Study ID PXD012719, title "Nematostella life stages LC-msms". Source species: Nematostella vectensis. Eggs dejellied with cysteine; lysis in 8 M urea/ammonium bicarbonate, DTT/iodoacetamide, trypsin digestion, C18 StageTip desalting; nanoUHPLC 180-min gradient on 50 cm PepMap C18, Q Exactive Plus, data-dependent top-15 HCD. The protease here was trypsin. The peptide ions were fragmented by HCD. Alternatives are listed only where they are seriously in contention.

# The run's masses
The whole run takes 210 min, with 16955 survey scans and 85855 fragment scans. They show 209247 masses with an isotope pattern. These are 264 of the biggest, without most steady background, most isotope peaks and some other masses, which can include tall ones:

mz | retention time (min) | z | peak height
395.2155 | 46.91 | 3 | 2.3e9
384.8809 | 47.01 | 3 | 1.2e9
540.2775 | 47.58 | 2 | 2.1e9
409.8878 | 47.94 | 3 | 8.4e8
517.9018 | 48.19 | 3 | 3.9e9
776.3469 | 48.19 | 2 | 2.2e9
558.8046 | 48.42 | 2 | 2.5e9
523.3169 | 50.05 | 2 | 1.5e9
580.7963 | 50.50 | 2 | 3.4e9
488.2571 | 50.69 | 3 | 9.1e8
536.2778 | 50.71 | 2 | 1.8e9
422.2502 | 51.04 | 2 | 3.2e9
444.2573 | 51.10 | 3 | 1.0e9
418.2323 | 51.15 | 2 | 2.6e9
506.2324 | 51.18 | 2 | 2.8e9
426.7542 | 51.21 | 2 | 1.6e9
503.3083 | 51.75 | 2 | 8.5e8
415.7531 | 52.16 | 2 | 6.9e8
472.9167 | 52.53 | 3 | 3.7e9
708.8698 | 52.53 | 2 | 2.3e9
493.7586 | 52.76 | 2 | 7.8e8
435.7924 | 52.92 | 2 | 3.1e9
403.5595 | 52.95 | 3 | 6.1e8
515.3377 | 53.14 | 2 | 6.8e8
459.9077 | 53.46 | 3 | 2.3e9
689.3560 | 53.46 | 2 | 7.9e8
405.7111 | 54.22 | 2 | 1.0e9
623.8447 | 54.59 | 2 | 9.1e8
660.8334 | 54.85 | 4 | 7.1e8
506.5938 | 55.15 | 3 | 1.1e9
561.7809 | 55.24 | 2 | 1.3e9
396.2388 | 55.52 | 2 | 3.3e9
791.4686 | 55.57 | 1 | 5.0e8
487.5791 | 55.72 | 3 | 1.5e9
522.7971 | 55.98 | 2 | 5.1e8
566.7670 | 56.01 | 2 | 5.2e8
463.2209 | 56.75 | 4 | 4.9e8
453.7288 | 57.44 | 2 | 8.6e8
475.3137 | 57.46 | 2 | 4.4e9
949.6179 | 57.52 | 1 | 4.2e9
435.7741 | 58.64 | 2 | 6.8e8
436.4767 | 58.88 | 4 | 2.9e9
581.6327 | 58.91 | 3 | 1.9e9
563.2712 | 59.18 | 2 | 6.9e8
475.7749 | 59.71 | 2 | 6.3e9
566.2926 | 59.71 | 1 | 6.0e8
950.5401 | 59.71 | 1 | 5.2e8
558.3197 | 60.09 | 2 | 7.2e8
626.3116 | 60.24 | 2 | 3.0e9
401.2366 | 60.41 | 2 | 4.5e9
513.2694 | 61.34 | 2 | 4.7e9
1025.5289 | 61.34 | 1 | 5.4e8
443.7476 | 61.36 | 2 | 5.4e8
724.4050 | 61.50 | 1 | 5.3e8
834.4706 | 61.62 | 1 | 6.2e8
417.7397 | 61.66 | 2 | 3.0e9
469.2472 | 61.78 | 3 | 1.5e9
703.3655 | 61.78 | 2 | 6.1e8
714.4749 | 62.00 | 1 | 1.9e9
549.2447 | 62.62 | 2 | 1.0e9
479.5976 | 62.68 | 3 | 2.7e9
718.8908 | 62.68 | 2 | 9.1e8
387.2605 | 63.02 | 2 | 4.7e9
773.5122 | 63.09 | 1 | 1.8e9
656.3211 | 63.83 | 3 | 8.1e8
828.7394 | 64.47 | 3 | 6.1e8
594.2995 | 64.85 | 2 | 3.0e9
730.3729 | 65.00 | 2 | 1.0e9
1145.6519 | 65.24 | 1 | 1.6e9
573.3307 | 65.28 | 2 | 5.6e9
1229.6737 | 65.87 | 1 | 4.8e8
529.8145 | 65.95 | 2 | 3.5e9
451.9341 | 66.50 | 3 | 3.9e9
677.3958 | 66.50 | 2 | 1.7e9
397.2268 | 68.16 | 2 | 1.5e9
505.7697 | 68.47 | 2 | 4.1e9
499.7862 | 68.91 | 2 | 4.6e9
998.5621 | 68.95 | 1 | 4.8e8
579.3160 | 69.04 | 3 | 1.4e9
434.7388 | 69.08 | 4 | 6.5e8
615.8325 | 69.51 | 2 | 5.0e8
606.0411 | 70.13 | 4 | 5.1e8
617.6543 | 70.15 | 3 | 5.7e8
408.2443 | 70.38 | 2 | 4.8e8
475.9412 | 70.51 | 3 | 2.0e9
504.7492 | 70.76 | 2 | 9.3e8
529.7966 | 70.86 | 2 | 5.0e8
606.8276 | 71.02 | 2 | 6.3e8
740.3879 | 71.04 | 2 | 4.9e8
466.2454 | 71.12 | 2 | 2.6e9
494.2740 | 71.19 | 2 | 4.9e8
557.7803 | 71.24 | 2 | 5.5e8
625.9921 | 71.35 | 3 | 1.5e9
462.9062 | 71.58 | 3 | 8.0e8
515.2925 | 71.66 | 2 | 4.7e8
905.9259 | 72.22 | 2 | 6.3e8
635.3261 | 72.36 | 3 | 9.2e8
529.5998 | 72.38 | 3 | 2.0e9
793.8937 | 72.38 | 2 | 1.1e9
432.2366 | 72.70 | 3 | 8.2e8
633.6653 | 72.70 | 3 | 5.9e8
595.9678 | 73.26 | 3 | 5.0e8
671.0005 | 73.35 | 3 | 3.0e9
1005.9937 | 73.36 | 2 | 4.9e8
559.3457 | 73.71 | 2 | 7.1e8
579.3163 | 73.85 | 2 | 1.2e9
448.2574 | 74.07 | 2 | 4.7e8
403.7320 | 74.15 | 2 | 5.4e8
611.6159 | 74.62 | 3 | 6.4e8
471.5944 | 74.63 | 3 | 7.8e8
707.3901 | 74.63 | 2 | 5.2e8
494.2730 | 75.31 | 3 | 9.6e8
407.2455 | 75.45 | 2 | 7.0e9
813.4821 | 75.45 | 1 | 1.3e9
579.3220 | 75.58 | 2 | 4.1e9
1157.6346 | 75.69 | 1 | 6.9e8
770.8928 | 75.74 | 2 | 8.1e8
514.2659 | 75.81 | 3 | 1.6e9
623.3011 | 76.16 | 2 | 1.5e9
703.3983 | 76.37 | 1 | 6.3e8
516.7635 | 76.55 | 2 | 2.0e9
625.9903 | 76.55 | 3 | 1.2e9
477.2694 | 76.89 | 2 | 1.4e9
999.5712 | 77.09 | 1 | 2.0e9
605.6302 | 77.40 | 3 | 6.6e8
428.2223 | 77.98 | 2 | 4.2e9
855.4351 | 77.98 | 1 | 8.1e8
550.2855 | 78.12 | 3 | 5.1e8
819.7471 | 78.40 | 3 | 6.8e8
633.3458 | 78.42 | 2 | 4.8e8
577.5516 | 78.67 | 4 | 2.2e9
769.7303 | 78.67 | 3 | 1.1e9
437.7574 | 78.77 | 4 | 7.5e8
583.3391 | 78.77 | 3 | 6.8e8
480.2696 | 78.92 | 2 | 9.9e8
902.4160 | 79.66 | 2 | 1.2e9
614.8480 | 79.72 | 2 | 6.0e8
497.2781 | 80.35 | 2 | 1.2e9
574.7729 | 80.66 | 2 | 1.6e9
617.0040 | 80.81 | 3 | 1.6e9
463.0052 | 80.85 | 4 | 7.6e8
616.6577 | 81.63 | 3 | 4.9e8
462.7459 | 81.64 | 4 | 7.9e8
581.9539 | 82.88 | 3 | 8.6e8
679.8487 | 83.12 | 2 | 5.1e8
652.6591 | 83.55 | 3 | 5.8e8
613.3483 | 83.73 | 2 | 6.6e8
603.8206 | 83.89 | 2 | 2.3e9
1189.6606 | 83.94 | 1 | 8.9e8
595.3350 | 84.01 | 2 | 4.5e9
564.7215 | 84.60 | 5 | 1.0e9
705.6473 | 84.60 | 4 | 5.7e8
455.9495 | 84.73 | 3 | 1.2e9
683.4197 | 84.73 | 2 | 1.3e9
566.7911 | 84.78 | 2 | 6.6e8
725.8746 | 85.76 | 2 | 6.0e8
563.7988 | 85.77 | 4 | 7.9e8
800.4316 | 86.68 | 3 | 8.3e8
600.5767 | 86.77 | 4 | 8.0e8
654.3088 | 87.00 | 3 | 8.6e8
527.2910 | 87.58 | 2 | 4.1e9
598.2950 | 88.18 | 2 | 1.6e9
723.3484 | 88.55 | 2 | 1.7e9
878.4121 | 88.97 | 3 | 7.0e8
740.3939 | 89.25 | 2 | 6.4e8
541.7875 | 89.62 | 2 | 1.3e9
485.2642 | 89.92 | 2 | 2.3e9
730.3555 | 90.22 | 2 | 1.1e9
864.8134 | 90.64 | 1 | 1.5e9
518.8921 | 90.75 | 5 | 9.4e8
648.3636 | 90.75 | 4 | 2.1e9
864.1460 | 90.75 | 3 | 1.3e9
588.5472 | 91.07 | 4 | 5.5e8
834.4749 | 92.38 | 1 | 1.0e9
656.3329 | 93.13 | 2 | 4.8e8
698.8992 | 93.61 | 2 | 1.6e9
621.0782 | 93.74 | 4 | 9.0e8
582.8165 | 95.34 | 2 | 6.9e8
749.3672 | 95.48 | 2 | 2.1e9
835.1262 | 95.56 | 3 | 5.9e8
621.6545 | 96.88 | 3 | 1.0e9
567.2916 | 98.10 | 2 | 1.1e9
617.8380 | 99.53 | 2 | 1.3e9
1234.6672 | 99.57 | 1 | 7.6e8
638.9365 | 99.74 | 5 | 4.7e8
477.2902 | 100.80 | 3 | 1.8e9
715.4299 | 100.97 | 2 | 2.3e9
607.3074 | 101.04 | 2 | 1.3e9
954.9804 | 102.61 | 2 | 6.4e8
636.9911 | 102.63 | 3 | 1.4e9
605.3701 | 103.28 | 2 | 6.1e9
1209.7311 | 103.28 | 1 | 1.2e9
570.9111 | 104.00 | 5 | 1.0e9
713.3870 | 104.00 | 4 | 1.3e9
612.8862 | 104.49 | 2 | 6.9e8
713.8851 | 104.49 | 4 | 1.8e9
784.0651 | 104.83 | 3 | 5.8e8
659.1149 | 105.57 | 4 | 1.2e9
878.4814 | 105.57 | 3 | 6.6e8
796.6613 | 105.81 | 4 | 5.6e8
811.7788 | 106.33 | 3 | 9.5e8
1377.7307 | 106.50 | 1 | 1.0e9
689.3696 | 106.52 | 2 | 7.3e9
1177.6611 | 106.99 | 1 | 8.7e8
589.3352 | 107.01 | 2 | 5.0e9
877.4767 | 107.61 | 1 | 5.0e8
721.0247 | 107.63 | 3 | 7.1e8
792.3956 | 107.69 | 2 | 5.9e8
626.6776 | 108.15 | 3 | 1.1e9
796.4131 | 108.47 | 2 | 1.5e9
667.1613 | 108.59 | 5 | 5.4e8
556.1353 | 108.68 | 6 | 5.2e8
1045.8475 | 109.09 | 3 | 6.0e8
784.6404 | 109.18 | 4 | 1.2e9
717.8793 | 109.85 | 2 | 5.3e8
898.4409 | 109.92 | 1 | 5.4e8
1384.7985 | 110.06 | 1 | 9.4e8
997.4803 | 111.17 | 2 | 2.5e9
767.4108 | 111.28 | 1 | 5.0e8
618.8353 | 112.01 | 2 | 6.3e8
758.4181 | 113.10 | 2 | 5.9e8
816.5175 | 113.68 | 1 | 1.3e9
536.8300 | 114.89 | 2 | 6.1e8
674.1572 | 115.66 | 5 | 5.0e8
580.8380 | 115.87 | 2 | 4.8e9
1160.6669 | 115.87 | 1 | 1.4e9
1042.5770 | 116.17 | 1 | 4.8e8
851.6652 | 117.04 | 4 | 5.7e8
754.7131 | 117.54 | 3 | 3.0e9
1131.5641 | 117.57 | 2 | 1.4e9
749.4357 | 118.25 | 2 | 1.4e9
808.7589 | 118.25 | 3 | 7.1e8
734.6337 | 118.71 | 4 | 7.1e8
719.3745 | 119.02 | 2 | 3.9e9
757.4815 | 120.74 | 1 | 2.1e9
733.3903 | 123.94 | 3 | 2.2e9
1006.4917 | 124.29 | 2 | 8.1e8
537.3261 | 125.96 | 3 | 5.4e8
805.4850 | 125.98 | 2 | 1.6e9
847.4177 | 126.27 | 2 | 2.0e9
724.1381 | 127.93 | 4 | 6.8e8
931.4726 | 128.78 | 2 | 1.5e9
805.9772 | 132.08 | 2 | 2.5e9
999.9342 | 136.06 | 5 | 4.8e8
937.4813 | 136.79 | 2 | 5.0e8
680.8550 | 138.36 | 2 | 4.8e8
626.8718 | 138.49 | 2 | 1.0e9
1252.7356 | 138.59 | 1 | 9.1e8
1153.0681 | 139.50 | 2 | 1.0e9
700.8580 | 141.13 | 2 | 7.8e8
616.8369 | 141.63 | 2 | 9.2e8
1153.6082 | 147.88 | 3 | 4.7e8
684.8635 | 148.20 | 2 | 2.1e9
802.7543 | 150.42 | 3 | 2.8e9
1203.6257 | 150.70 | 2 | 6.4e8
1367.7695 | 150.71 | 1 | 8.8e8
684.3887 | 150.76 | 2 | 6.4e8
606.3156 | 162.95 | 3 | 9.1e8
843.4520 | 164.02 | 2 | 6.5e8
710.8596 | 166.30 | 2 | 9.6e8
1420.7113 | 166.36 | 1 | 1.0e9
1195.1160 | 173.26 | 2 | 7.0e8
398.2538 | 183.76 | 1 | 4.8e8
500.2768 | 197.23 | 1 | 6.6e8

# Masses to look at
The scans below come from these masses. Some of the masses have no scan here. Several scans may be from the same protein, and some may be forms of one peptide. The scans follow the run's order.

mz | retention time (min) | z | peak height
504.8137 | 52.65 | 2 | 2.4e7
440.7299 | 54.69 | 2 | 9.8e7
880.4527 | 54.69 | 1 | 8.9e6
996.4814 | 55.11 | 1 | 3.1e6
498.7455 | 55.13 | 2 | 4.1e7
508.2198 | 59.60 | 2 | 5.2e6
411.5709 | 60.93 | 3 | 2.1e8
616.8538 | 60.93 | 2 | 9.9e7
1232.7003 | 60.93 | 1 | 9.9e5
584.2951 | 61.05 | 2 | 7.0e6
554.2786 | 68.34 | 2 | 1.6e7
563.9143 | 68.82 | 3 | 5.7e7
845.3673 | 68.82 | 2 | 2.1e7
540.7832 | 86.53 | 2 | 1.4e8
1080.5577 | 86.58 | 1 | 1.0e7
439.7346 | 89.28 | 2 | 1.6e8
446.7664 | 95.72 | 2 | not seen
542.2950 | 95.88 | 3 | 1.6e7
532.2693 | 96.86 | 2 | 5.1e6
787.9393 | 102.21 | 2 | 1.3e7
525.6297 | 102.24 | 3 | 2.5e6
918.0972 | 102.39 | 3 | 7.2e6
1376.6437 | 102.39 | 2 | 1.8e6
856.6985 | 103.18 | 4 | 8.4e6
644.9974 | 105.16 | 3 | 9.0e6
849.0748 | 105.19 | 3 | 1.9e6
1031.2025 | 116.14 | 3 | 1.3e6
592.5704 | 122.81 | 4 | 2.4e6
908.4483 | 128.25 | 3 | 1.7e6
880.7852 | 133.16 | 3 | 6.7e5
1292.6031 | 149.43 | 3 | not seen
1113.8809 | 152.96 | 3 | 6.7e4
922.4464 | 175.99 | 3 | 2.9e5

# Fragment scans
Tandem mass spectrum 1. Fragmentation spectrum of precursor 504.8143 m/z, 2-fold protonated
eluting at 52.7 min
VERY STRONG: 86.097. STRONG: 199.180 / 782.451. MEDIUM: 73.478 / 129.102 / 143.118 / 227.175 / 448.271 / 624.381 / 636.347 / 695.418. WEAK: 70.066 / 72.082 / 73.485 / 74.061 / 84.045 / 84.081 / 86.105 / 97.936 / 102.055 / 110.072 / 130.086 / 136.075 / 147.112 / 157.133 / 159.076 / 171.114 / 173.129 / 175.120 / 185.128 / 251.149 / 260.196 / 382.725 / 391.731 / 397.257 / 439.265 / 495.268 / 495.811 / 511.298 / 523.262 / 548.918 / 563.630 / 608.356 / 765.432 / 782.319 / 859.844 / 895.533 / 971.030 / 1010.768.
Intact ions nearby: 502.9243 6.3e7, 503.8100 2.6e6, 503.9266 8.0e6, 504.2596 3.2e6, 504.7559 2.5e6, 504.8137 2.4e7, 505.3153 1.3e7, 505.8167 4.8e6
Peak labels:
86.097,immonium L/I
199.180,a2
782.451,y7
227.175,b2
129.102,y1-H2O
448.271,y8^2+
624.381,y5
695.418,y6
511.298,y4
391.731,y7^2+
185.128,int(AI)
147.112,y1
382.725,y7-H2O^2+
439.265,y8-H2O^2+
895.533,y8
84.081,immonium K-NH3
495.811,p-H2O^2+
130.086,y1-NH3
159.076,int(SA)
157.133,int(AI-CO)
251.149,int(HL)
110.072,immonium H
397.257,y3
260.196,y2
Suggested sequence: ILSAINHLK, probability 99%
From: Uncharacterized protein (NEMVEDRAFT_v1g245153, A7SGM0)

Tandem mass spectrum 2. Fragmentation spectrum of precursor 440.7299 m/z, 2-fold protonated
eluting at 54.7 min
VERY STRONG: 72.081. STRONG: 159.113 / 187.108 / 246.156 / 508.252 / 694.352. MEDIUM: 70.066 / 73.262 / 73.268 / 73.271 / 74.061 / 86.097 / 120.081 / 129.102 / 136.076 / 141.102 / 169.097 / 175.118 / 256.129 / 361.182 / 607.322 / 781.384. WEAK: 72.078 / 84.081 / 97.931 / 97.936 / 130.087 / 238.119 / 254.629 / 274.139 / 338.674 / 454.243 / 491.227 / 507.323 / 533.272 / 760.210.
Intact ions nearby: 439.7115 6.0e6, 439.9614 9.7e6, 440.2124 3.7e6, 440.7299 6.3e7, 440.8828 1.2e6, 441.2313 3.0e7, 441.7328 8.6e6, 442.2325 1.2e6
Peak labels:
72.081,immonium V
246.156,y2
159.113,a2
187.108,b2
508.252,y4
694.352,y6
256.129,b3-H2O
781.384,y7
169.097,b2-H2O
175.118,y1
361.182,y3
607.322,y5
120.081,immonium F
338.674,y6-H2O^2+
254.629,y4^2+
274.139,b3
491.227,y4-NH3
Suggested sequence: VSSVFDAR, probability 99%
From: Glyceraldehyde-3-phosphate dehydrogenase (NEMVEDRAFT_v1g243086, A7S5Y2)

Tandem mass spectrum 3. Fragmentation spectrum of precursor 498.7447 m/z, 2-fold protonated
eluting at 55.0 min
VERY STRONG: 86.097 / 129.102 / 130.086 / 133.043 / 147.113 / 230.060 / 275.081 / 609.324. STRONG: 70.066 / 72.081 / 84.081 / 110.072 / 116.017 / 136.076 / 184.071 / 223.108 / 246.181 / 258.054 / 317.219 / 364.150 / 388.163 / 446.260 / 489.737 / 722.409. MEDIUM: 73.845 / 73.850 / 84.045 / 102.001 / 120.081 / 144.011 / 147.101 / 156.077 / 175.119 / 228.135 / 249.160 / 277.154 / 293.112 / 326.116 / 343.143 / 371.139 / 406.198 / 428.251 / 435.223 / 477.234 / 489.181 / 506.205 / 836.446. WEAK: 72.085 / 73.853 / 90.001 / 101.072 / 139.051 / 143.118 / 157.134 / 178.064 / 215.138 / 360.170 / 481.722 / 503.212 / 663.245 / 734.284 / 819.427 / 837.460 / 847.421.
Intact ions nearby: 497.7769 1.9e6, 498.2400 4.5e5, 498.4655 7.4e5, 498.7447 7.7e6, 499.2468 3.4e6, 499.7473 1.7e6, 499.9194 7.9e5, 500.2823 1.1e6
Peak labels:
133.043,a1
147.113,y1
86.097,immonium L/I
275.081,b2
609.324,y5
129.102,y1-H2O
130.086,y1-NH3
446.260,y4
72.081,immonium V
722.409,y6
317.219,y3
84.081,immonium K-NH3
246.181,y2
136.076,immonium Y
258.054,b2-NH3
388.163,b3
364.150,int(YEA)
489.737,p-H2O^2+
371.139,b3-NH3
836.446,y7
428.251,y4-H2O
477.234,int(LYEA)
277.154,int(LY)
249.160,int(LY-CO)
293.112,int(YE)
406.198,int(LYE)
228.135,int(NL)
84.045,immonium E-H2O
734.284,b6-NH3
819.427,y7-NH3
663.245,b5-NH3
360.170,a3
Suggested sequence: C[+57.0215]NLYEAVK, probability 99%
From: Uncharacterized protein (NEMVEDRAFT_v1g245153, A7SGM0)

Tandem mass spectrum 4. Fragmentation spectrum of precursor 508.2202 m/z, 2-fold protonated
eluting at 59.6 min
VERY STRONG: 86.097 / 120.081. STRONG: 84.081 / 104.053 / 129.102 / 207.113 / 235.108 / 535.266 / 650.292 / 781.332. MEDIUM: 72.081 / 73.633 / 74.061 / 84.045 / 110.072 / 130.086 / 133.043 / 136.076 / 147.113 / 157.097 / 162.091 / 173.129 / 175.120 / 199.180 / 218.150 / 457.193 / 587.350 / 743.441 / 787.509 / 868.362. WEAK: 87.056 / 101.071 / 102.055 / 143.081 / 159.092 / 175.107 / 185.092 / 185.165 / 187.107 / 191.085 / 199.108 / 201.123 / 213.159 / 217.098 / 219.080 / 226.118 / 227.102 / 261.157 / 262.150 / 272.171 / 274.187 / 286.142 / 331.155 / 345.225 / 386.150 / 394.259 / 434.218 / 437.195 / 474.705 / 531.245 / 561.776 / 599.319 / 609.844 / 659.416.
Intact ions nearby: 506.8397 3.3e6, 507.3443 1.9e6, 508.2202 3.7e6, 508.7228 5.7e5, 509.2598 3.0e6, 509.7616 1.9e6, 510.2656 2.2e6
Peak labels:
120.081,immonium F
129.102,y1-H2O
207.113,a2
781.332,y6
84.081,immonium K-NH3
235.108,b2
868.362,y7
147.113,y1
130.086,y1-NH3
84.045,immonium E-H2O
133.043,immonium C(cam)
102.055,immonium E
187.107,y2-NH3
217.098,b2-H2O
Suggested sequence: FSC[+57.0215]EKC[+57.0215]GK, probability 35%
From: C2H2-type domain-containing protein (NEMVEDRAFT_v1g115551, A7SEP2), if the peptide is right

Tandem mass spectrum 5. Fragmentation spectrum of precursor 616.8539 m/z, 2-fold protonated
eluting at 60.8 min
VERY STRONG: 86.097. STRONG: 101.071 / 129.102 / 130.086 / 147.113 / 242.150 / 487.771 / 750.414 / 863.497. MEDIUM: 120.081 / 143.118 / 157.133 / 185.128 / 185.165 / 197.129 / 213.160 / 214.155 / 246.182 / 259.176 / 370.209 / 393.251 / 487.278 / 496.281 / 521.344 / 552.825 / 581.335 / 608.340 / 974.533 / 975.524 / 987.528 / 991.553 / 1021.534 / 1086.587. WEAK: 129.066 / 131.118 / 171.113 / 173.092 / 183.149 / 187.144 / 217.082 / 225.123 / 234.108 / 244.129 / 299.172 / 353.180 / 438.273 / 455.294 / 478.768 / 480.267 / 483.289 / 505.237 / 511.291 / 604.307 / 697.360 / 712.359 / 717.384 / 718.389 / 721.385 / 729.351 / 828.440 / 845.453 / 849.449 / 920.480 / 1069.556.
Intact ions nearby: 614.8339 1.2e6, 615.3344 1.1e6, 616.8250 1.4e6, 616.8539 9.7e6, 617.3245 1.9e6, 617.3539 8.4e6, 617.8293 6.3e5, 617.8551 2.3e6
Peak labels:
86.097,immonium L/I
147.113,y1
242.150,b3
129.102,y1-H2O
863.497,y7
487.771,y8-NH3^2+
101.071,a2
750.414,y6
130.086,y1-NH3
991.553,y8
487.278,y8-H2O^2+
496.281,y8^2+
974.533,y8-NH3
370.209,b4
521.344,y4
581.335,y10^2+
393.251,y3
987.528,b9
246.182,y2
143.118,int(GI-CO)
552.825,y9^2+
1086.587,b10
214.155,a3
608.340,p-NH3^2+
120.081,immonium F
171.113,int(GI)
299.172,int(GIQ)
244.129,int(DK)
483.289,b5
505.237,int(NDKF)
353.180,b4-NH3
129.066,b2
712.359,b7
1069.556,b10-NH3
Suggested sequence: AGIQLNDKFVK, probability 99%
From: Glyceraldehyde-3-phosphate dehydrogenase (NEMVEDRAFT_v1g243086, A7S5Y2)

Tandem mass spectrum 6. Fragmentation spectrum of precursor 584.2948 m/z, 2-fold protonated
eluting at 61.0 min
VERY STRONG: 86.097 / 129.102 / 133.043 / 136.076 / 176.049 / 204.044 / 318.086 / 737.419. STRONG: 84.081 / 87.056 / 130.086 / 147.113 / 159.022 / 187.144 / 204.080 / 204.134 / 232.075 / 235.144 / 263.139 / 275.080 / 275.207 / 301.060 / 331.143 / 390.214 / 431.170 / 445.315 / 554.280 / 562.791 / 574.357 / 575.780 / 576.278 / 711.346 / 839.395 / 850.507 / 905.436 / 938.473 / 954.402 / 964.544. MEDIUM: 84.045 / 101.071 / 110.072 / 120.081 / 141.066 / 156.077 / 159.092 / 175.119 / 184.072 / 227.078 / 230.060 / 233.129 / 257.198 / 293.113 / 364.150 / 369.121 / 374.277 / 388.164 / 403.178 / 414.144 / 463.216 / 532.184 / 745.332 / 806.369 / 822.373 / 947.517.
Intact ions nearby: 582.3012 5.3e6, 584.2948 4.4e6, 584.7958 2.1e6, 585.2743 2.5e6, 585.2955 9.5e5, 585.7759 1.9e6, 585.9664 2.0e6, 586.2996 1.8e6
Peak labels:
204.044,b1
176.049,a1
129.102,y1-H2O
133.043,immonium C(cam)
318.086,b2
737.419,y6
136.076,immonium Y
86.097,immonium L/I
964.544,y8
84.081,immonium K-NH3
147.113,y1
275.207,y2
431.170,b3
850.507,y7
301.060,b2-NH3
576.278,p-NH3^2+ iso1
445.315,y4
574.357,y5
130.086,y1-NH3
87.056,immonium N
575.780,p-NH3^2+
374.277,y3
84.045,immonium E-H2O
364.150,int(YEA)
414.144,b3-NH3
947.517,y8-NH3
257.198,y2-H2O
463.216,int(YEAV)
293.113,int(YE)
403.178,a3
Suggested sequence: [+43.0058]-C[+57.0215]NLYEAVKK, probability 90%
From: Uncharacterized protein (NEMVEDRAFT_v1g245153, A7SGM0)

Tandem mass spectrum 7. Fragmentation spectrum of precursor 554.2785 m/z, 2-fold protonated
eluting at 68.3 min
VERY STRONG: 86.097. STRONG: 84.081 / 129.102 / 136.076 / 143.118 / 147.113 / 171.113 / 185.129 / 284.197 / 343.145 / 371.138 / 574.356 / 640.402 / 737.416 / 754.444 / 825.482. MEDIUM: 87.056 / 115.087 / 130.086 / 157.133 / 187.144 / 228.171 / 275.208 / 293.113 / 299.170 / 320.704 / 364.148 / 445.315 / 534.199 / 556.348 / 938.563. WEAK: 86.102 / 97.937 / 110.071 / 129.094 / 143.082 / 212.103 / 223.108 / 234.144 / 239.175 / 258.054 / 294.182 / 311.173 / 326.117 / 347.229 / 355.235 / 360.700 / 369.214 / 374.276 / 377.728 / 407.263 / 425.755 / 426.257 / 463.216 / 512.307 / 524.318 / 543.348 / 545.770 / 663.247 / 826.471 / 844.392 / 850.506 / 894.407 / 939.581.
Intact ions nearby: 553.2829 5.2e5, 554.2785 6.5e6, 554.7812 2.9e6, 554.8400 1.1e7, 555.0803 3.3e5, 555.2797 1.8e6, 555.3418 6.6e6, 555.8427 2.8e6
Compared with scan 6, this peptide measures about 60.03 Da lighter. Shared peaks include scan 6's y1, y2, y3, y4, y5, y6 and y7. Shifted by that mass: that scan's b2 to 258.054, b3 to 371.138.
Peak labels:
86.097,immonium L/I
171.113,int(AV)
129.102,y1-H2O
143.118,int(AV-CO)
136.076,immonium Y
574.356,y5
371.138,b3
737.416,y6
147.113,y1
84.081,immonium K-NH3
343.145,a3
275.208,y2
445.315,y4
293.113,int(YE)
130.086,y1-NH3
534.199,b4
364.148,int(YEA)
228.171,int(VK)
556.348,y5-H2O
258.054,b2
545.770,p-NH3^2+
369.214,y6^2+
663.247,b5
425.755,y7^2+
374.276,y3
463.216,int(YEAV)
360.700,y6-NH3^2+
850.506,y7
Suggested sequence: C[+57.0215]N[-17.0265]LYEAVKK, probability 90%
From: Uncharacterized protein (NEMVEDRAFT_v1g245153, A7SGM0)

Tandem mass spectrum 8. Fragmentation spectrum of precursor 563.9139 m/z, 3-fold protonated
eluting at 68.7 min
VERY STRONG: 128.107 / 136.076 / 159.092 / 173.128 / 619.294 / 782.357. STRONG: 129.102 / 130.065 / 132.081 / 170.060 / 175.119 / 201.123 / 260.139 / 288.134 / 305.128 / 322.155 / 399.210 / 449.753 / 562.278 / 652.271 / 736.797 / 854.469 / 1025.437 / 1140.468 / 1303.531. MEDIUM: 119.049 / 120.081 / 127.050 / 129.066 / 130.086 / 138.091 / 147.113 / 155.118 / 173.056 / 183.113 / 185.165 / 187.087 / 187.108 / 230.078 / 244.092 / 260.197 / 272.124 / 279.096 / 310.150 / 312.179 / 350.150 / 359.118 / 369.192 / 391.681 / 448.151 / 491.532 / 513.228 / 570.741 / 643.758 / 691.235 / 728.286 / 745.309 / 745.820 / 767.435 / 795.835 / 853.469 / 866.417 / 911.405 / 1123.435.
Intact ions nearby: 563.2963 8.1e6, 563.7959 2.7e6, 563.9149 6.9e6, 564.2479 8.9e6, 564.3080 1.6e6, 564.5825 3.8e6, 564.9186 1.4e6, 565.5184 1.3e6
Peak labels:
159.092,immonium W
136.076,immonium Y
619.294,y5
173.128,a2
782.357,y6
1140.468,y9
201.123,b2
652.271,y10^2+
399.210,y3
175.119,y1
260.139,int(TW-CO)
736.797,y11-NH3^2+
322.155,int(WY-CO)
288.134,int(TW)
1303.531,y10
562.278,y4
1025.437,y8
745.309,y11^2+
312.179,y2
911.405,y7
570.741,y9^2+
513.228,y8^2+
369.192,b3-H2O
391.681,y6^2+
359.118,int(DNE)
643.758,y10-NH3^2+
310.150,y5^2+
244.092,int(NE)
279.096,int(YD)
1123.435,y9-NH3
350.150,int(WY)
230.078,int(DN)
183.113,b2-H2O
795.835,y12^2+
Suggested sequence: VTWYDNEYGYSHR, probability 99%
From: Glyceraldehyde-3-phosphate dehydrogenase (NEMVEDRAFT_v1g243086, A7S5Y2)

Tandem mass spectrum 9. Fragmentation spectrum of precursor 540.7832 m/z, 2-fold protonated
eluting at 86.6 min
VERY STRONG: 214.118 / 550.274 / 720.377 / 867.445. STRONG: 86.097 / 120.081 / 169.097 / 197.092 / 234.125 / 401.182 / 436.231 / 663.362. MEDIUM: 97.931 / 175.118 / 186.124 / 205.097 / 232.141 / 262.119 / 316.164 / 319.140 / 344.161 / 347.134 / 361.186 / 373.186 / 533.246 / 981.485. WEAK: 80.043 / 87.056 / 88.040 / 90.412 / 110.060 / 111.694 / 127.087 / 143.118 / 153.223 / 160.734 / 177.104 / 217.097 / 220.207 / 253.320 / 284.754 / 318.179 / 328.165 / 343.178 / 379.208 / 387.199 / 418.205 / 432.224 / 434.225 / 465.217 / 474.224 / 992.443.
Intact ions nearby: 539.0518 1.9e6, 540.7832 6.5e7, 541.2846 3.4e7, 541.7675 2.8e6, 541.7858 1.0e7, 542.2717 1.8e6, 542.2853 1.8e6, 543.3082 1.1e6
Peak labels:
214.118,b2
720.377,y7
550.274,y5
867.445,y8
120.081,immonium F
197.092,b2-NH3
86.097,immonium L/I
401.182,b4-NH3
234.125,int(NF-CO)
663.362,y6
436.231,y4
186.124,a2
319.140,int(NFG)
533.246,y5-NH3
262.119,int(NF)
232.141,y2
175.118,y1
981.485,y9
205.097,int(FG)
344.161,b3-NH3
361.186,b3
379.208,y3
87.056,immonium N
434.225,y8^2+
343.178,b3-H2O
418.205,b4
318.179,int(FGI)
432.224,int(NFGI)
Suggested sequence: VNFGINGFGR, probability 99%
From: Glyceraldehyde-3-phosphate dehydrogenase (NEMVEDRAFT_v1g243086, A7S5Y2)

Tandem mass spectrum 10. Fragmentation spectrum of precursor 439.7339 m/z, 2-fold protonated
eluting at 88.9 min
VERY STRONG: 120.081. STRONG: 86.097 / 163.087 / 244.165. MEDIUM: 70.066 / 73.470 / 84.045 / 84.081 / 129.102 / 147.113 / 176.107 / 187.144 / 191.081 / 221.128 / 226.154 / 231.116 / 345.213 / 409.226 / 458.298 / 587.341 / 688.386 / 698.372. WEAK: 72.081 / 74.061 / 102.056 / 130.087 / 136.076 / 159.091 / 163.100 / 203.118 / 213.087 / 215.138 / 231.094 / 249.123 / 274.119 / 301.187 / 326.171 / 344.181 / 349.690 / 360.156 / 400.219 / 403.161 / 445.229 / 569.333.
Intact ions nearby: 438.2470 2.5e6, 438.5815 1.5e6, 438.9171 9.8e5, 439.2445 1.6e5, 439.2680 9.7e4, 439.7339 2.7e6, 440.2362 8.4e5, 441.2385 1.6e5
Peak labels:
244.165,y2
86.097,immonium L/I
147.113,y1
129.102,y1-H2O
70.066,immonium P
84.081,immonium K-NH3
226.154,y2-H2O
213.087,b2
130.087,y1-NH3
569.333,y5
326.171,int(PDL)
Suggested sequence: DPPPDLPK, probability 70%
From: Aldehyde dehydrogenase domain-containing protein (NEMVEDRAFT_v1g89632, A7RQD4), if the peptide is right

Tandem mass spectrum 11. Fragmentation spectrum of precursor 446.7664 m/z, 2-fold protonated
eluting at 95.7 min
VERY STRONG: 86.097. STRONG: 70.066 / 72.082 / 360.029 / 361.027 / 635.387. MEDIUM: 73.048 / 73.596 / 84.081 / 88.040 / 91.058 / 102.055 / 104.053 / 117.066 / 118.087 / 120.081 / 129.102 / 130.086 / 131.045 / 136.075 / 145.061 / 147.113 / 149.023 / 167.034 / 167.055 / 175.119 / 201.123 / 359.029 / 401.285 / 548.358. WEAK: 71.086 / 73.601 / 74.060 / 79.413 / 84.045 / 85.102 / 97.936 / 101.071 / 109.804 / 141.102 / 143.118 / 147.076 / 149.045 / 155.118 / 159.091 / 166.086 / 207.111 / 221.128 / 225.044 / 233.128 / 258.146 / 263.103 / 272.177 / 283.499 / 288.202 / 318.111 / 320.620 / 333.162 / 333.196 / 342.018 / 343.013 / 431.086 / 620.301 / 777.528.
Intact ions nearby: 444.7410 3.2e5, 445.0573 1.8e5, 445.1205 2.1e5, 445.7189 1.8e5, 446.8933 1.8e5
Peak labels:
86.097,immonium L/I
635.387,y5
120.081,immonium F
548.358,y4
175.119,y1
145.061,b2
401.285,y3
117.066,a2
258.146,b3
288.202,y2
Suggested sequence: SGLSFLLR, probability 99%
From: E3 ubiquitin-protein ligase UBR4 (NEMVEDRAFT_v1g183554, A7RYW5)

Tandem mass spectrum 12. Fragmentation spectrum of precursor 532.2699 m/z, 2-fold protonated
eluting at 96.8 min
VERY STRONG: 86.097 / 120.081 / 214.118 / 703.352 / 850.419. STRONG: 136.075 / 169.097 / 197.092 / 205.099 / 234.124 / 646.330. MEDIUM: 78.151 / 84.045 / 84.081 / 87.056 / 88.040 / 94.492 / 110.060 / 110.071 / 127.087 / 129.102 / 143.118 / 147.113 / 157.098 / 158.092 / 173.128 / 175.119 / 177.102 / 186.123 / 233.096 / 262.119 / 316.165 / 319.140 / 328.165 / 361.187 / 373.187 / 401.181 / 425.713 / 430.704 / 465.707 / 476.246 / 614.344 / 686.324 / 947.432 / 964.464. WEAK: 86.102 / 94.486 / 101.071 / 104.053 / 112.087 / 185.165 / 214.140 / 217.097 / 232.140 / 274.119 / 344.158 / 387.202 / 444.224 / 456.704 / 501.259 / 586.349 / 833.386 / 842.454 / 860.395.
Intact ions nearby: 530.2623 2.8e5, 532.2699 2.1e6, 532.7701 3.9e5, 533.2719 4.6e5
Relative to scan 9, the neutral mass is about 17.03 Da lighter. Recurring here: that scan's b2, b3, y1 and y2. Shifted by that mass, divided by the ion's charge: scan 9's y6 to 646.330, y7 to 703.352, y8 to 850.419, y8^2+ to 425.713, y9 to 964.464.
Peak labels:
214.118,b2
703.352,y7
850.419,y8
86.097,immonium L/I
120.081,immonium F
197.092,b2-NH3
646.330,y6
234.124,int(NF-CO)
205.099,int(FG)
186.123,a2
175.119,y1
401.181,b4-NH3
177.102,int(FG-CO)
262.119,int(NF)
964.464,y9
425.713,y8^2+
361.187,b3
158.092,y1-NH3
87.056,immonium N
947.432,y9-NH3
319.140,int(NFG)
686.324,y7-NH3
833.386,y8-NH3
112.087,immonium R-NH3
344.158,b3-NH3
232.140,y2
Suggested sequence: VNFGIN[-17.0265]GFGR, probability 70%
From: Glyceraldehyde-3-phosphate dehydrogenase (NEMVEDRAFT_v1g243086, A7S5Y2), if the peptide is right

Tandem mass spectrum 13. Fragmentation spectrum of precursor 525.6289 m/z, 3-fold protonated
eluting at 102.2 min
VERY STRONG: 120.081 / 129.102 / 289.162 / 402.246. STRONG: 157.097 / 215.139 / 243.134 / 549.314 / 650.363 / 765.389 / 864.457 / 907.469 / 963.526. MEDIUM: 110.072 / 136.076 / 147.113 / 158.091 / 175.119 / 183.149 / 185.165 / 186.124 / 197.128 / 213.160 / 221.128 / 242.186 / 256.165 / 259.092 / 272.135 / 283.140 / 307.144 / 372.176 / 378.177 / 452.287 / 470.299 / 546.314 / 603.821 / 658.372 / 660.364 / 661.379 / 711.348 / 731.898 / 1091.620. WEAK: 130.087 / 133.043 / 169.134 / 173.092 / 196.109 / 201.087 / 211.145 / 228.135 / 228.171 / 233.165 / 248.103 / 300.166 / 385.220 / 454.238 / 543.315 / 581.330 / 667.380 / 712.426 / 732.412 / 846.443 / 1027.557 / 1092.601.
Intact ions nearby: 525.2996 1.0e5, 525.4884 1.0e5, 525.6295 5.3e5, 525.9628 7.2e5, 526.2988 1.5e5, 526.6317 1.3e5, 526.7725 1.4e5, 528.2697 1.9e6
Peak labels:
129.102,a1
120.081,immonium F
157.097,b1
907.469,y8
256.165,b2
660.364,y12^2+
711.348,y6
307.144,y2
147.113,y1
603.821,y11^2+
378.177,y3
130.087,y1-NH3
133.043,immonium C(cam)
454.238,y8^2+
300.166,int(NGK)
228.171,a2
Suggested sequence: [+43.0058]-LVINGKPVSVFAC[+57.0215]K, probability 90%
From: Glyceraldehyde-3-phosphate dehydrogenase (NEMVEDRAFT_v1g243086, A7S5Y2)

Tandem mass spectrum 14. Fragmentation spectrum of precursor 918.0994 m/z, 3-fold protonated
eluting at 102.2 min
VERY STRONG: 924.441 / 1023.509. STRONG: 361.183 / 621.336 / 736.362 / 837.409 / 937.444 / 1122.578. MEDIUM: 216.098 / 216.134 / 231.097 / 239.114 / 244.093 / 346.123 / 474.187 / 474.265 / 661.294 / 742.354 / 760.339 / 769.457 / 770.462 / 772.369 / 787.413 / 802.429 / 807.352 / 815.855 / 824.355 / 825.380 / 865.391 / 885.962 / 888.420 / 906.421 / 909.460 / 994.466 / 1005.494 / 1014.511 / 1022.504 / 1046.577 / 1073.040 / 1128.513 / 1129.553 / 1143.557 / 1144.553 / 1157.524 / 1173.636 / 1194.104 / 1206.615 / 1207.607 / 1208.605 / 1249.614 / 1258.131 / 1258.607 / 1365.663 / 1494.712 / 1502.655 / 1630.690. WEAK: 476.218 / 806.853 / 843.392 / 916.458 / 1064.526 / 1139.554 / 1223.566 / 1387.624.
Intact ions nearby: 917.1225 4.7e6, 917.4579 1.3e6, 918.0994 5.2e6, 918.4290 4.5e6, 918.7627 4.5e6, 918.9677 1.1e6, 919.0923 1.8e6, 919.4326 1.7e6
Peak labels:
1023.509,y9
924.441,y8
1122.578,y10
837.409,y7
621.336,y5
937.444,b8
736.362,y6
361.183,y3
1157.524,b10
661.294,b6
824.355,b7
244.093,int(DQ)
346.123,int(TED)
1365.663,y12
994.466,b9
807.352,b14-H2O^2+ iso1
231.097,int(TE)
815.855,b14^2+
216.134,b2
474.265,y4
1502.655,b13
865.391,b15^2+
1005.494,y9-H2O
1630.690,b14
216.098,int(DQ-CO)
1494.712,y13
476.218,b4
1387.624,b12
806.853,b14-H2O^2+
Suggested sequence: SKEMGQYLGYTEDQVVSTDFIGER, probability 99%
From: Glyceraldehyde-3-phosphate dehydrogenase (NEMVEDRAFT_v1g243086, A7S5Y2)

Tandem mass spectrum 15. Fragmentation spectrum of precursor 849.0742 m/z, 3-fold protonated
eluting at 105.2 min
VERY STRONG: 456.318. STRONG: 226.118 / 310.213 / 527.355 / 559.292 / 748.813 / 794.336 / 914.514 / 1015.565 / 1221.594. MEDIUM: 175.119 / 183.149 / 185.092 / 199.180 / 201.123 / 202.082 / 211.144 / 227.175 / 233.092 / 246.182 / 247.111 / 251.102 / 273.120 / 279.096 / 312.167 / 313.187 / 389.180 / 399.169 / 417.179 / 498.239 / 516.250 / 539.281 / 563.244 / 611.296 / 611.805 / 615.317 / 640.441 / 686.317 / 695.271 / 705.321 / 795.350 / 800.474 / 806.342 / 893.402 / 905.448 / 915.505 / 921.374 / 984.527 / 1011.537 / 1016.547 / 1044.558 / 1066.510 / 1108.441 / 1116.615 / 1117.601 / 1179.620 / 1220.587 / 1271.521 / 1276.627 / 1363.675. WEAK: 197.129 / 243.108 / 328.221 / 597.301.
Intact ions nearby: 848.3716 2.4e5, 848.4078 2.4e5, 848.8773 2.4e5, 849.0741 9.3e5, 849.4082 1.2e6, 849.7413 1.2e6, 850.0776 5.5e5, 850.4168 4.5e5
Peak labels:
456.318,y4
527.355,y5
310.213,int(PLV)
914.514,y8
1015.565,y9
800.474,y7
246.182,y2
640.441,y6
1116.615,y10
1363.675,y12
251.102,a2
279.096,b2
1276.627,y11
273.120,int(SNA)
Suggested sequence: YDPSM[+15.9949]TVVSNASC[+57.0215]TTNC[+57.0215]LAPLVK at M+1, probability 85%
From: Glyceraldehyde-3-phosphate dehydrogenase (NEMVEDRAFT_v1g243086, A7S5Y2)

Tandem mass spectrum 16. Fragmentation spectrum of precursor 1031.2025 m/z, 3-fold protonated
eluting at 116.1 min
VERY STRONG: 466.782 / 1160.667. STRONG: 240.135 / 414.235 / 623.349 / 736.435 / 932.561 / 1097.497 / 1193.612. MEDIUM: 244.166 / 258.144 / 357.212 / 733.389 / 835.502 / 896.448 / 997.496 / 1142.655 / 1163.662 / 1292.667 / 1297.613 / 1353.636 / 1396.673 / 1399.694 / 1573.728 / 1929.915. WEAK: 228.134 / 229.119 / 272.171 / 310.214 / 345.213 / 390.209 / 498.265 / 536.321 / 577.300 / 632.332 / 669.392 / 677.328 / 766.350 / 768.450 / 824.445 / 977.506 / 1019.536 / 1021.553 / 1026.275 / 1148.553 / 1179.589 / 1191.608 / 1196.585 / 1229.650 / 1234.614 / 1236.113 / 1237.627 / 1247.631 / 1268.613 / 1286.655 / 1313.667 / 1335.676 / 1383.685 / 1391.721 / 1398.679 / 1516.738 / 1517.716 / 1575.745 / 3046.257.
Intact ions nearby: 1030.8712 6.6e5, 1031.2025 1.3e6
Peak labels: nothing assigned
Suggested sequence: no reliable match

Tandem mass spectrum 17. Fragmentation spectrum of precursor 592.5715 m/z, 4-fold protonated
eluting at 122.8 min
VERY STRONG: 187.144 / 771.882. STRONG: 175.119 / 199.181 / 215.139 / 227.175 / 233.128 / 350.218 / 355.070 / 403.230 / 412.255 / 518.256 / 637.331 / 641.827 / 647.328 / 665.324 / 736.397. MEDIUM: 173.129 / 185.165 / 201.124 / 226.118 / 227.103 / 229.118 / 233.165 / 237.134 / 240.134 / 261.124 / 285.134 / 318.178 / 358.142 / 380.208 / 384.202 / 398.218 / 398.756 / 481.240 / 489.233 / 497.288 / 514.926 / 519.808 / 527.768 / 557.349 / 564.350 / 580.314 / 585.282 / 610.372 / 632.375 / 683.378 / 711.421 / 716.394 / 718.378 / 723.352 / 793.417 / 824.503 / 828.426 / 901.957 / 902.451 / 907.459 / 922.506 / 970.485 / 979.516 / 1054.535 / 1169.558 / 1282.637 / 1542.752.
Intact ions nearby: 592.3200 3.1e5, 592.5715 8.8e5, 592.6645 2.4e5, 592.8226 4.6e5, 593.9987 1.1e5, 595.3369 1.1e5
Peak labels:
187.144,a2
771.882,y12^2+
665.324,y5
215.139,b2
647.328,y15^3+
175.119,y1
403.230,y3
350.218,int(IVH)
233.128,int(PY-CO)
227.175,int(LI)
518.256,y4
641.827,y10^2+
199.181,int(LI-CO)
711.421,b6
585.282,y9^2+
1169.558,y9
497.288,int(IVHF)
285.134,int(HF)
261.124,int(PY)
723.352,y11^2+
793.417,y6
907.459,y7
902.451,y14^2+ iso1
201.124,int(LD-CO)
527.768,y8^2+
1054.535,y8
828.426,y13^2+
237.134,int(VH)
824.503,b7
489.233,int(PYLD)
1282.637,y10
564.350,b5
229.118,int(LD)
384.202,int(VHF)
398.218,int(HFL)
901.957,y14^2+
1542.752,y12
514.926,y12^3+
970.485,y15^2+
Suggested sequence: TLIVHFLPYLDFNKFDVER at M+1, probability 99%
From: E3 ubiquitin-protein ligase UBR4 (NEMVEDRAFT_v1g183554, A7RYW5)

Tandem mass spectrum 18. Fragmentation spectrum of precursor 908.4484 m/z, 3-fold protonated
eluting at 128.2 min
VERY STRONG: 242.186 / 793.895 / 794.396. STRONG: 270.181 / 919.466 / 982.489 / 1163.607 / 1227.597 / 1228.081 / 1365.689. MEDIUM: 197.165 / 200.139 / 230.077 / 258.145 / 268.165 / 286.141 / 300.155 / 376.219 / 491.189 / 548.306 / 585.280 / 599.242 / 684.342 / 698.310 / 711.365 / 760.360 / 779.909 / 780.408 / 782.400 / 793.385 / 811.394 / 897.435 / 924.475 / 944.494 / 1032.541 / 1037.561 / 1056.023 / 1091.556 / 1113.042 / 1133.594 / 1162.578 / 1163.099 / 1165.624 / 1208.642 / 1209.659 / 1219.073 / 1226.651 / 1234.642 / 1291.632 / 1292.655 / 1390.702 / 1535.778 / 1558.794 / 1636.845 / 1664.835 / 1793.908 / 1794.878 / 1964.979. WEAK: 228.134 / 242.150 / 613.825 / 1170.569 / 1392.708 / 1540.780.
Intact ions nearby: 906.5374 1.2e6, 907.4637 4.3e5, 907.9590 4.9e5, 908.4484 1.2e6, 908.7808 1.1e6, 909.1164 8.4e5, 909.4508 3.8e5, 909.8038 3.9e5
Peak labels:
242.186,a2
919.466,y8
1227.597,y22^2+
982.489,y18^2+
270.181,b2
1365.689,y12
1535.778,y14
782.400,y7
1234.642,y11
1133.594,y10
1056.023,y19^2+
711.365,y6
760.360,b6
1032.541,y9
200.139,int(IN-CO)
897.435,y16^2+
1219.073,y22-NH3^2+
491.189,int(NDNF)
1664.835,y15
300.155,int(GLE)
230.077,int(ND)
376.219,y3
1793.908,y16
258.145,y2-NH3
548.306,y5
1113.042,y20^2+
1170.569,y21^2+
228.134,int(IN)
Suggested sequence: [+57.0215]-VINDNFGLEEGLMTTIHAYTATQK, probability 65%
From: Glyceraldehyde-3-phosphate dehydrogenase (NEMVEDRAFT_v1g243086, A7S5Y2), if the peptide is right

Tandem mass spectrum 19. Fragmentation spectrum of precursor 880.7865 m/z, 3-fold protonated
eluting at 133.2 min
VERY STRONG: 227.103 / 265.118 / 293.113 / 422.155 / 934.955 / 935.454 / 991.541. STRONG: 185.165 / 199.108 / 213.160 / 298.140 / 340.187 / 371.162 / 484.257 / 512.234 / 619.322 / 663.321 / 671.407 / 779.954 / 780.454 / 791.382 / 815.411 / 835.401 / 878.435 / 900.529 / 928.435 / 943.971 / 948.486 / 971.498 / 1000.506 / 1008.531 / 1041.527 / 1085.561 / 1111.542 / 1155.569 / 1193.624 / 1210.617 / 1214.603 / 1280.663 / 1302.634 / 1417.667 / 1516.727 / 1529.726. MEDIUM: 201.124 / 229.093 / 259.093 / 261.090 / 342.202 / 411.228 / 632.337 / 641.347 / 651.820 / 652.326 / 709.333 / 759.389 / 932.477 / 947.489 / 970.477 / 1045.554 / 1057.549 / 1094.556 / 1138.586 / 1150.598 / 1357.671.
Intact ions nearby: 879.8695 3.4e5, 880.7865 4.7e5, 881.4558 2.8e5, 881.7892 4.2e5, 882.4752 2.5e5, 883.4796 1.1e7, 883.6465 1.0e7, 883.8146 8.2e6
Peak labels:
935.454,y16-NH3^2+
934.955,y16-H2O^2+
185.165,a2
213.160,b2
663.321,y6
1000.506,y17^2+
928.435,y8
1417.667,y12
943.971,y16^2+
791.382,y7
815.411,y14^2+
1085.561,y19^2+
1302.634,y11
1214.603,y21^2+
1516.727,y13
1041.527,y9
1155.569,y10
652.326,y11^2+ iso1
342.202,b3
641.347,b6
709.333,y12^2+
651.820,y11^2+
Suggested sequence: LVEEGLIQELVDFNLHQGTAQMR, probability 99%
From: E3 ubiquitin-protein ligase UBR4 (NEMVEDRAFT_v1g183554, A7RYW5)

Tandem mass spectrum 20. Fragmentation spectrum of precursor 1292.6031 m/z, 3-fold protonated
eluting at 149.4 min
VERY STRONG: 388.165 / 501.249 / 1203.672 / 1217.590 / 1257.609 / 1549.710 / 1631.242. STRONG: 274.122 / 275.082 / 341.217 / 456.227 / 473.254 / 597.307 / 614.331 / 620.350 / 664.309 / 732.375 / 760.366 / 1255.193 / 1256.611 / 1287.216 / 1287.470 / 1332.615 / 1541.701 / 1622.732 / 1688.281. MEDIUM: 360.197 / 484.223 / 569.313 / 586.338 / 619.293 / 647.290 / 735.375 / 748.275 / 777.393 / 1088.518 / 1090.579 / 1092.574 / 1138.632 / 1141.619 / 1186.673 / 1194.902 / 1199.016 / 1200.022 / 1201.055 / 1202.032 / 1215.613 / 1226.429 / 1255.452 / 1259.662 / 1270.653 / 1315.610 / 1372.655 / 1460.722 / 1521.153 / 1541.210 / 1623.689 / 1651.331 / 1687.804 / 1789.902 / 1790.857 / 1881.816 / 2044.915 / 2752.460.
Peak labels:
1217.590,y10
1549.710,y26^2+
501.249,b4
388.165,b3
1631.242,y27^2+
1257.609,y21^2+
274.122,b2
473.254,a4
341.217,int(NLI)
620.350,y5
614.331,b5
1622.732,y27-NH3^2+
1541.701,y26-NH3^2+ iso1
760.366,b6-NH3
597.307,b5-NH3
1332.615,y11
275.082,int(C[+57.0215]N)
586.338,a5
1687.804,y28^2+
360.197,y3
1460.722,y12
777.393,b6
1541.210,y26-NH3^2+
1789.902,y15
484.223,b4-NH3
735.375,y6
1201.055,y20^2+
1315.610,y11-NH3
Suggested sequence: LC[+57.0215]NLIYPEENDIGEFFMSLEKDPQQEDFLQGR at M+1, probability 90%
From: E3 ubiquitin-protein ligase UBR4 (NEMVEDRAFT_v1g183554, A7RYW5)

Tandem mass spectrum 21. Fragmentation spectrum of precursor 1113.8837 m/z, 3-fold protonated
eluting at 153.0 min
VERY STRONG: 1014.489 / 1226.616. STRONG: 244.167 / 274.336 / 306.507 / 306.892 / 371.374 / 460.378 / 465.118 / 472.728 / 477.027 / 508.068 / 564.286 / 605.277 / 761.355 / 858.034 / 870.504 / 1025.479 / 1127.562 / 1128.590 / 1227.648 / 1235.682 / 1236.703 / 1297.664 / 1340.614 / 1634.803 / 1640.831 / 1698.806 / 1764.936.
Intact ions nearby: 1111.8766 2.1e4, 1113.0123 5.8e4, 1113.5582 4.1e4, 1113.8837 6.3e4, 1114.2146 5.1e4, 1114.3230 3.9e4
Peak labels:
1226.616,b11
1014.489,b9
1127.562,b10
244.167,a3
1340.614,y10
1297.664,b12
564.286,b10^2+
Suggested sequence: ASLERDDVQIVAINDPFIDLDYM[+15.9949]VYMFK at M+3, probability 30% or ASLERDDVQIVAINDPFIDLDYMVYM[+15.9949]FK at M+3, probability 30%
From: Glyceraldehyde-3-phosphate dehydrogenase (NEMVEDRAFT_v1g243086, A7S5Y2), if the peptide is right

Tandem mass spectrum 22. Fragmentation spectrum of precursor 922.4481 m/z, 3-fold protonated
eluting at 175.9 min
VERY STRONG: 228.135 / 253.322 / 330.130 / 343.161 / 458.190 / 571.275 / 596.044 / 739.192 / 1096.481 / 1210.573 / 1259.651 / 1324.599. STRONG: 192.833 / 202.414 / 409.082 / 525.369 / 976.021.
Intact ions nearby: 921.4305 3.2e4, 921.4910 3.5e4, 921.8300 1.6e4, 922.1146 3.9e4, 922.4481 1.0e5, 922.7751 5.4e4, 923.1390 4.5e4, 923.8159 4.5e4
Peak labels:
1096.481,y8
343.161,int(DVQ)
330.130,b3
1324.599,y10
571.275,b5
458.190,b4
Suggested sequence: DDVQIVAINDPFIDLDYMVYMFK at M+1, probability 60%
From: Glyceraldehyde-3-phosphate dehydrogenase (NEMVEDRAFT_v1g243086, A7S5Y2), if the peptide is right

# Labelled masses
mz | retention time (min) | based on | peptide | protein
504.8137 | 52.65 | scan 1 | ILSAINHLK | Uncharacterized protein (A7SGM0)
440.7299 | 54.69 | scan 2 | VSSVFDAR | Glyceraldehyde-3-phosphate dehydrogenase (A7S5Y2)
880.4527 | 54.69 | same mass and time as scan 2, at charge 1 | VSSVFDAR | Glyceraldehyde-3-phosphate dehydrogenase (A7S5Y2)
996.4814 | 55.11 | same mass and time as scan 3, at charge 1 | C[+57.0215]NLYEAVK | Uncharacterized protein (A7SGM0)
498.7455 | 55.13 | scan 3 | C[+57.0215]NLYEAVK | Uncharacterized protein (A7SGM0)
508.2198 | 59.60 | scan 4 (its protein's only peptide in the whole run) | FSC[+57.0215]EKC[+57.0215]GK (only a guess) | C2H2-type domain-containing protein (A7SEP2), if the peptide is right (rests on one peptide)
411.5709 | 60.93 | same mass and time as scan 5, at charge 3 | AGIQLNDKFVK | Glyceraldehyde-3-phosphate dehydrogenase (A7S5Y2)
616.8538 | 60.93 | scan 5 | AGIQLNDKFVK | Glyceraldehyde-3-phosphate dehydrogenase (A7S5Y2)
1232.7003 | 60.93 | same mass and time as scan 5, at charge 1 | AGIQLNDKFVK | Glyceraldehyde-3-phosphate dehydrogenase (A7S5Y2)
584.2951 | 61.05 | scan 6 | [+43.0058]-C[+57.0215]NLYEAVKK | Uncharacterized protein (A7SGM0)
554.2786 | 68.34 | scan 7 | C[+57.0215]N[-17.0265]LYEAVKK | Uncharacterized protein (A7SGM0)
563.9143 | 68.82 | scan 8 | VTWYDNEYGYSHR | Glyceraldehyde-3-phosphate dehydrogenase (A7S5Y2)
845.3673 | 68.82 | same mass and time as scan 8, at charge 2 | VTWYDNEYGYSHR | Glyceraldehyde-3-phosphate dehydrogenase (A7S5Y2)
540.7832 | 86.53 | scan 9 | VNFGINGFGR | Glyceraldehyde-3-phosphate dehydrogenase (A7S5Y2)
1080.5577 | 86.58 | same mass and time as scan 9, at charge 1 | VNFGINGFGR | Glyceraldehyde-3-phosphate dehydrogenase (A7S5Y2)
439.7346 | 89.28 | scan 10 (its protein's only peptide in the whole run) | DPPPDLPK (uncertain) | Aldehyde dehydrogenase domain-containing protein (A7RQD4), if the peptide is right (rests on one peptide)
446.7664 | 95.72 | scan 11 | SGLSFLLR | E3 ubiquitin-protein ligase UBR4 (A7RYW5)
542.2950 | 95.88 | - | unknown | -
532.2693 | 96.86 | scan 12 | VNFGIN[-17.0265]GFGR (uncertain) | Glyceraldehyde-3-phosphate dehydrogenase (A7S5Y2), if the peptide is right
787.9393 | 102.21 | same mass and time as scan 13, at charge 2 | [+43.0058]-LVINGKPVSVFAC[+57.0215]K | Glyceraldehyde-3-phosphate dehydrogenase (A7S5Y2)
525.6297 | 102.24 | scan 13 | [+43.0058]-LVINGKPVSVFAC[+57.0215]K | Glyceraldehyde-3-phosphate dehydrogenase (A7S5Y2)
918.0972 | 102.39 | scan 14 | SKEMGQYLGYTEDQVVSTDFIGER | Glyceraldehyde-3-phosphate dehydrogenase (A7S5Y2)
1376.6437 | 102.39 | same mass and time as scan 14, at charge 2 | SKEMGQYLGYTEDQVVSTDFIGER | Glyceraldehyde-3-phosphate dehydrogenase (A7S5Y2)
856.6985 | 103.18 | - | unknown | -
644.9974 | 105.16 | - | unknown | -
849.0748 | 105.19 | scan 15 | YDPSM[+15.9949]TVVSNASC[+57.0215]TTNC[+57.0215]LAPLVK at M+1 | Glyceraldehyde-3-phosphate dehydrogenase (A7S5Y2)
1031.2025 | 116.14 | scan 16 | unknown | -
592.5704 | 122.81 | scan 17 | TLIVHFLPYLDFNKFDVER at M+1 | E3 ubiquitin-protein ligase UBR4 (A7RYW5)
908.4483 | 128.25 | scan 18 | [+57.0215]-VINDNFGLEEGLMTTIHAYTATQK (uncertain) | Glyceraldehyde-3-phosphate dehydrogenase (A7S5Y2), if the peptide is right
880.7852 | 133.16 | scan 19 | LVEEGLIQELVDFNLHQGTAQMR | E3 ubiquitin-protein ligase UBR4 (A7RYW5)
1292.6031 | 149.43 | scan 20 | LC[+57.0215]NLIYPEENDIGEFFMSLEKDPQQEDFLQGR at M+1 | E3 ubiquitin-protein ligase UBR4 (A7RYW5)
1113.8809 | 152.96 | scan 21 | ASLERDDVQIVAINDPFIDLDYM[+15.9949]VYMFK at M+3 (only a guess) | Glyceraldehyde-3-phosphate dehydrogenase (A7S5Y2), if the peptide is right
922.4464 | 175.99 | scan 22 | DDVQIVAINDPFIDLDYMVYMFK at M+1 (uncertain) | Glyceraldehyde-3-phosphate dehydrogenase (A7S5Y2), if the peptide is right

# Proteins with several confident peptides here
- Scans 1, 3, 6 and 7: 3 peptides of Uncharacterized protein (NEMVEDRAFT_v1g245153, A7SGM0). These scans cover residues 136-144 and 178-186 of its 363 residues.
- Scans 2, 5, 8, 9, 13, 14 and 15: 7 peptides of Glyceraldehyde-3-phosphate dehydrogenase (NEMVEDRAFT_v1g243086, A7S5Y2). These scans cover residues 2-11, 65-78, 138-160, 266-308 and 310-322 of its 334 residues. Scans 12, 18, 21 and 22 may belong here too.
- Scans 11, 17, 19 and 20: 4 peptides of E3 ubiquitin-protein ligase UBR4 (NEMVEDRAFT_v1g183554, A7RYW5). These scans cover residues 317-324, 915-937, 1349-1380 and 1644-1662 of its 2201 residues.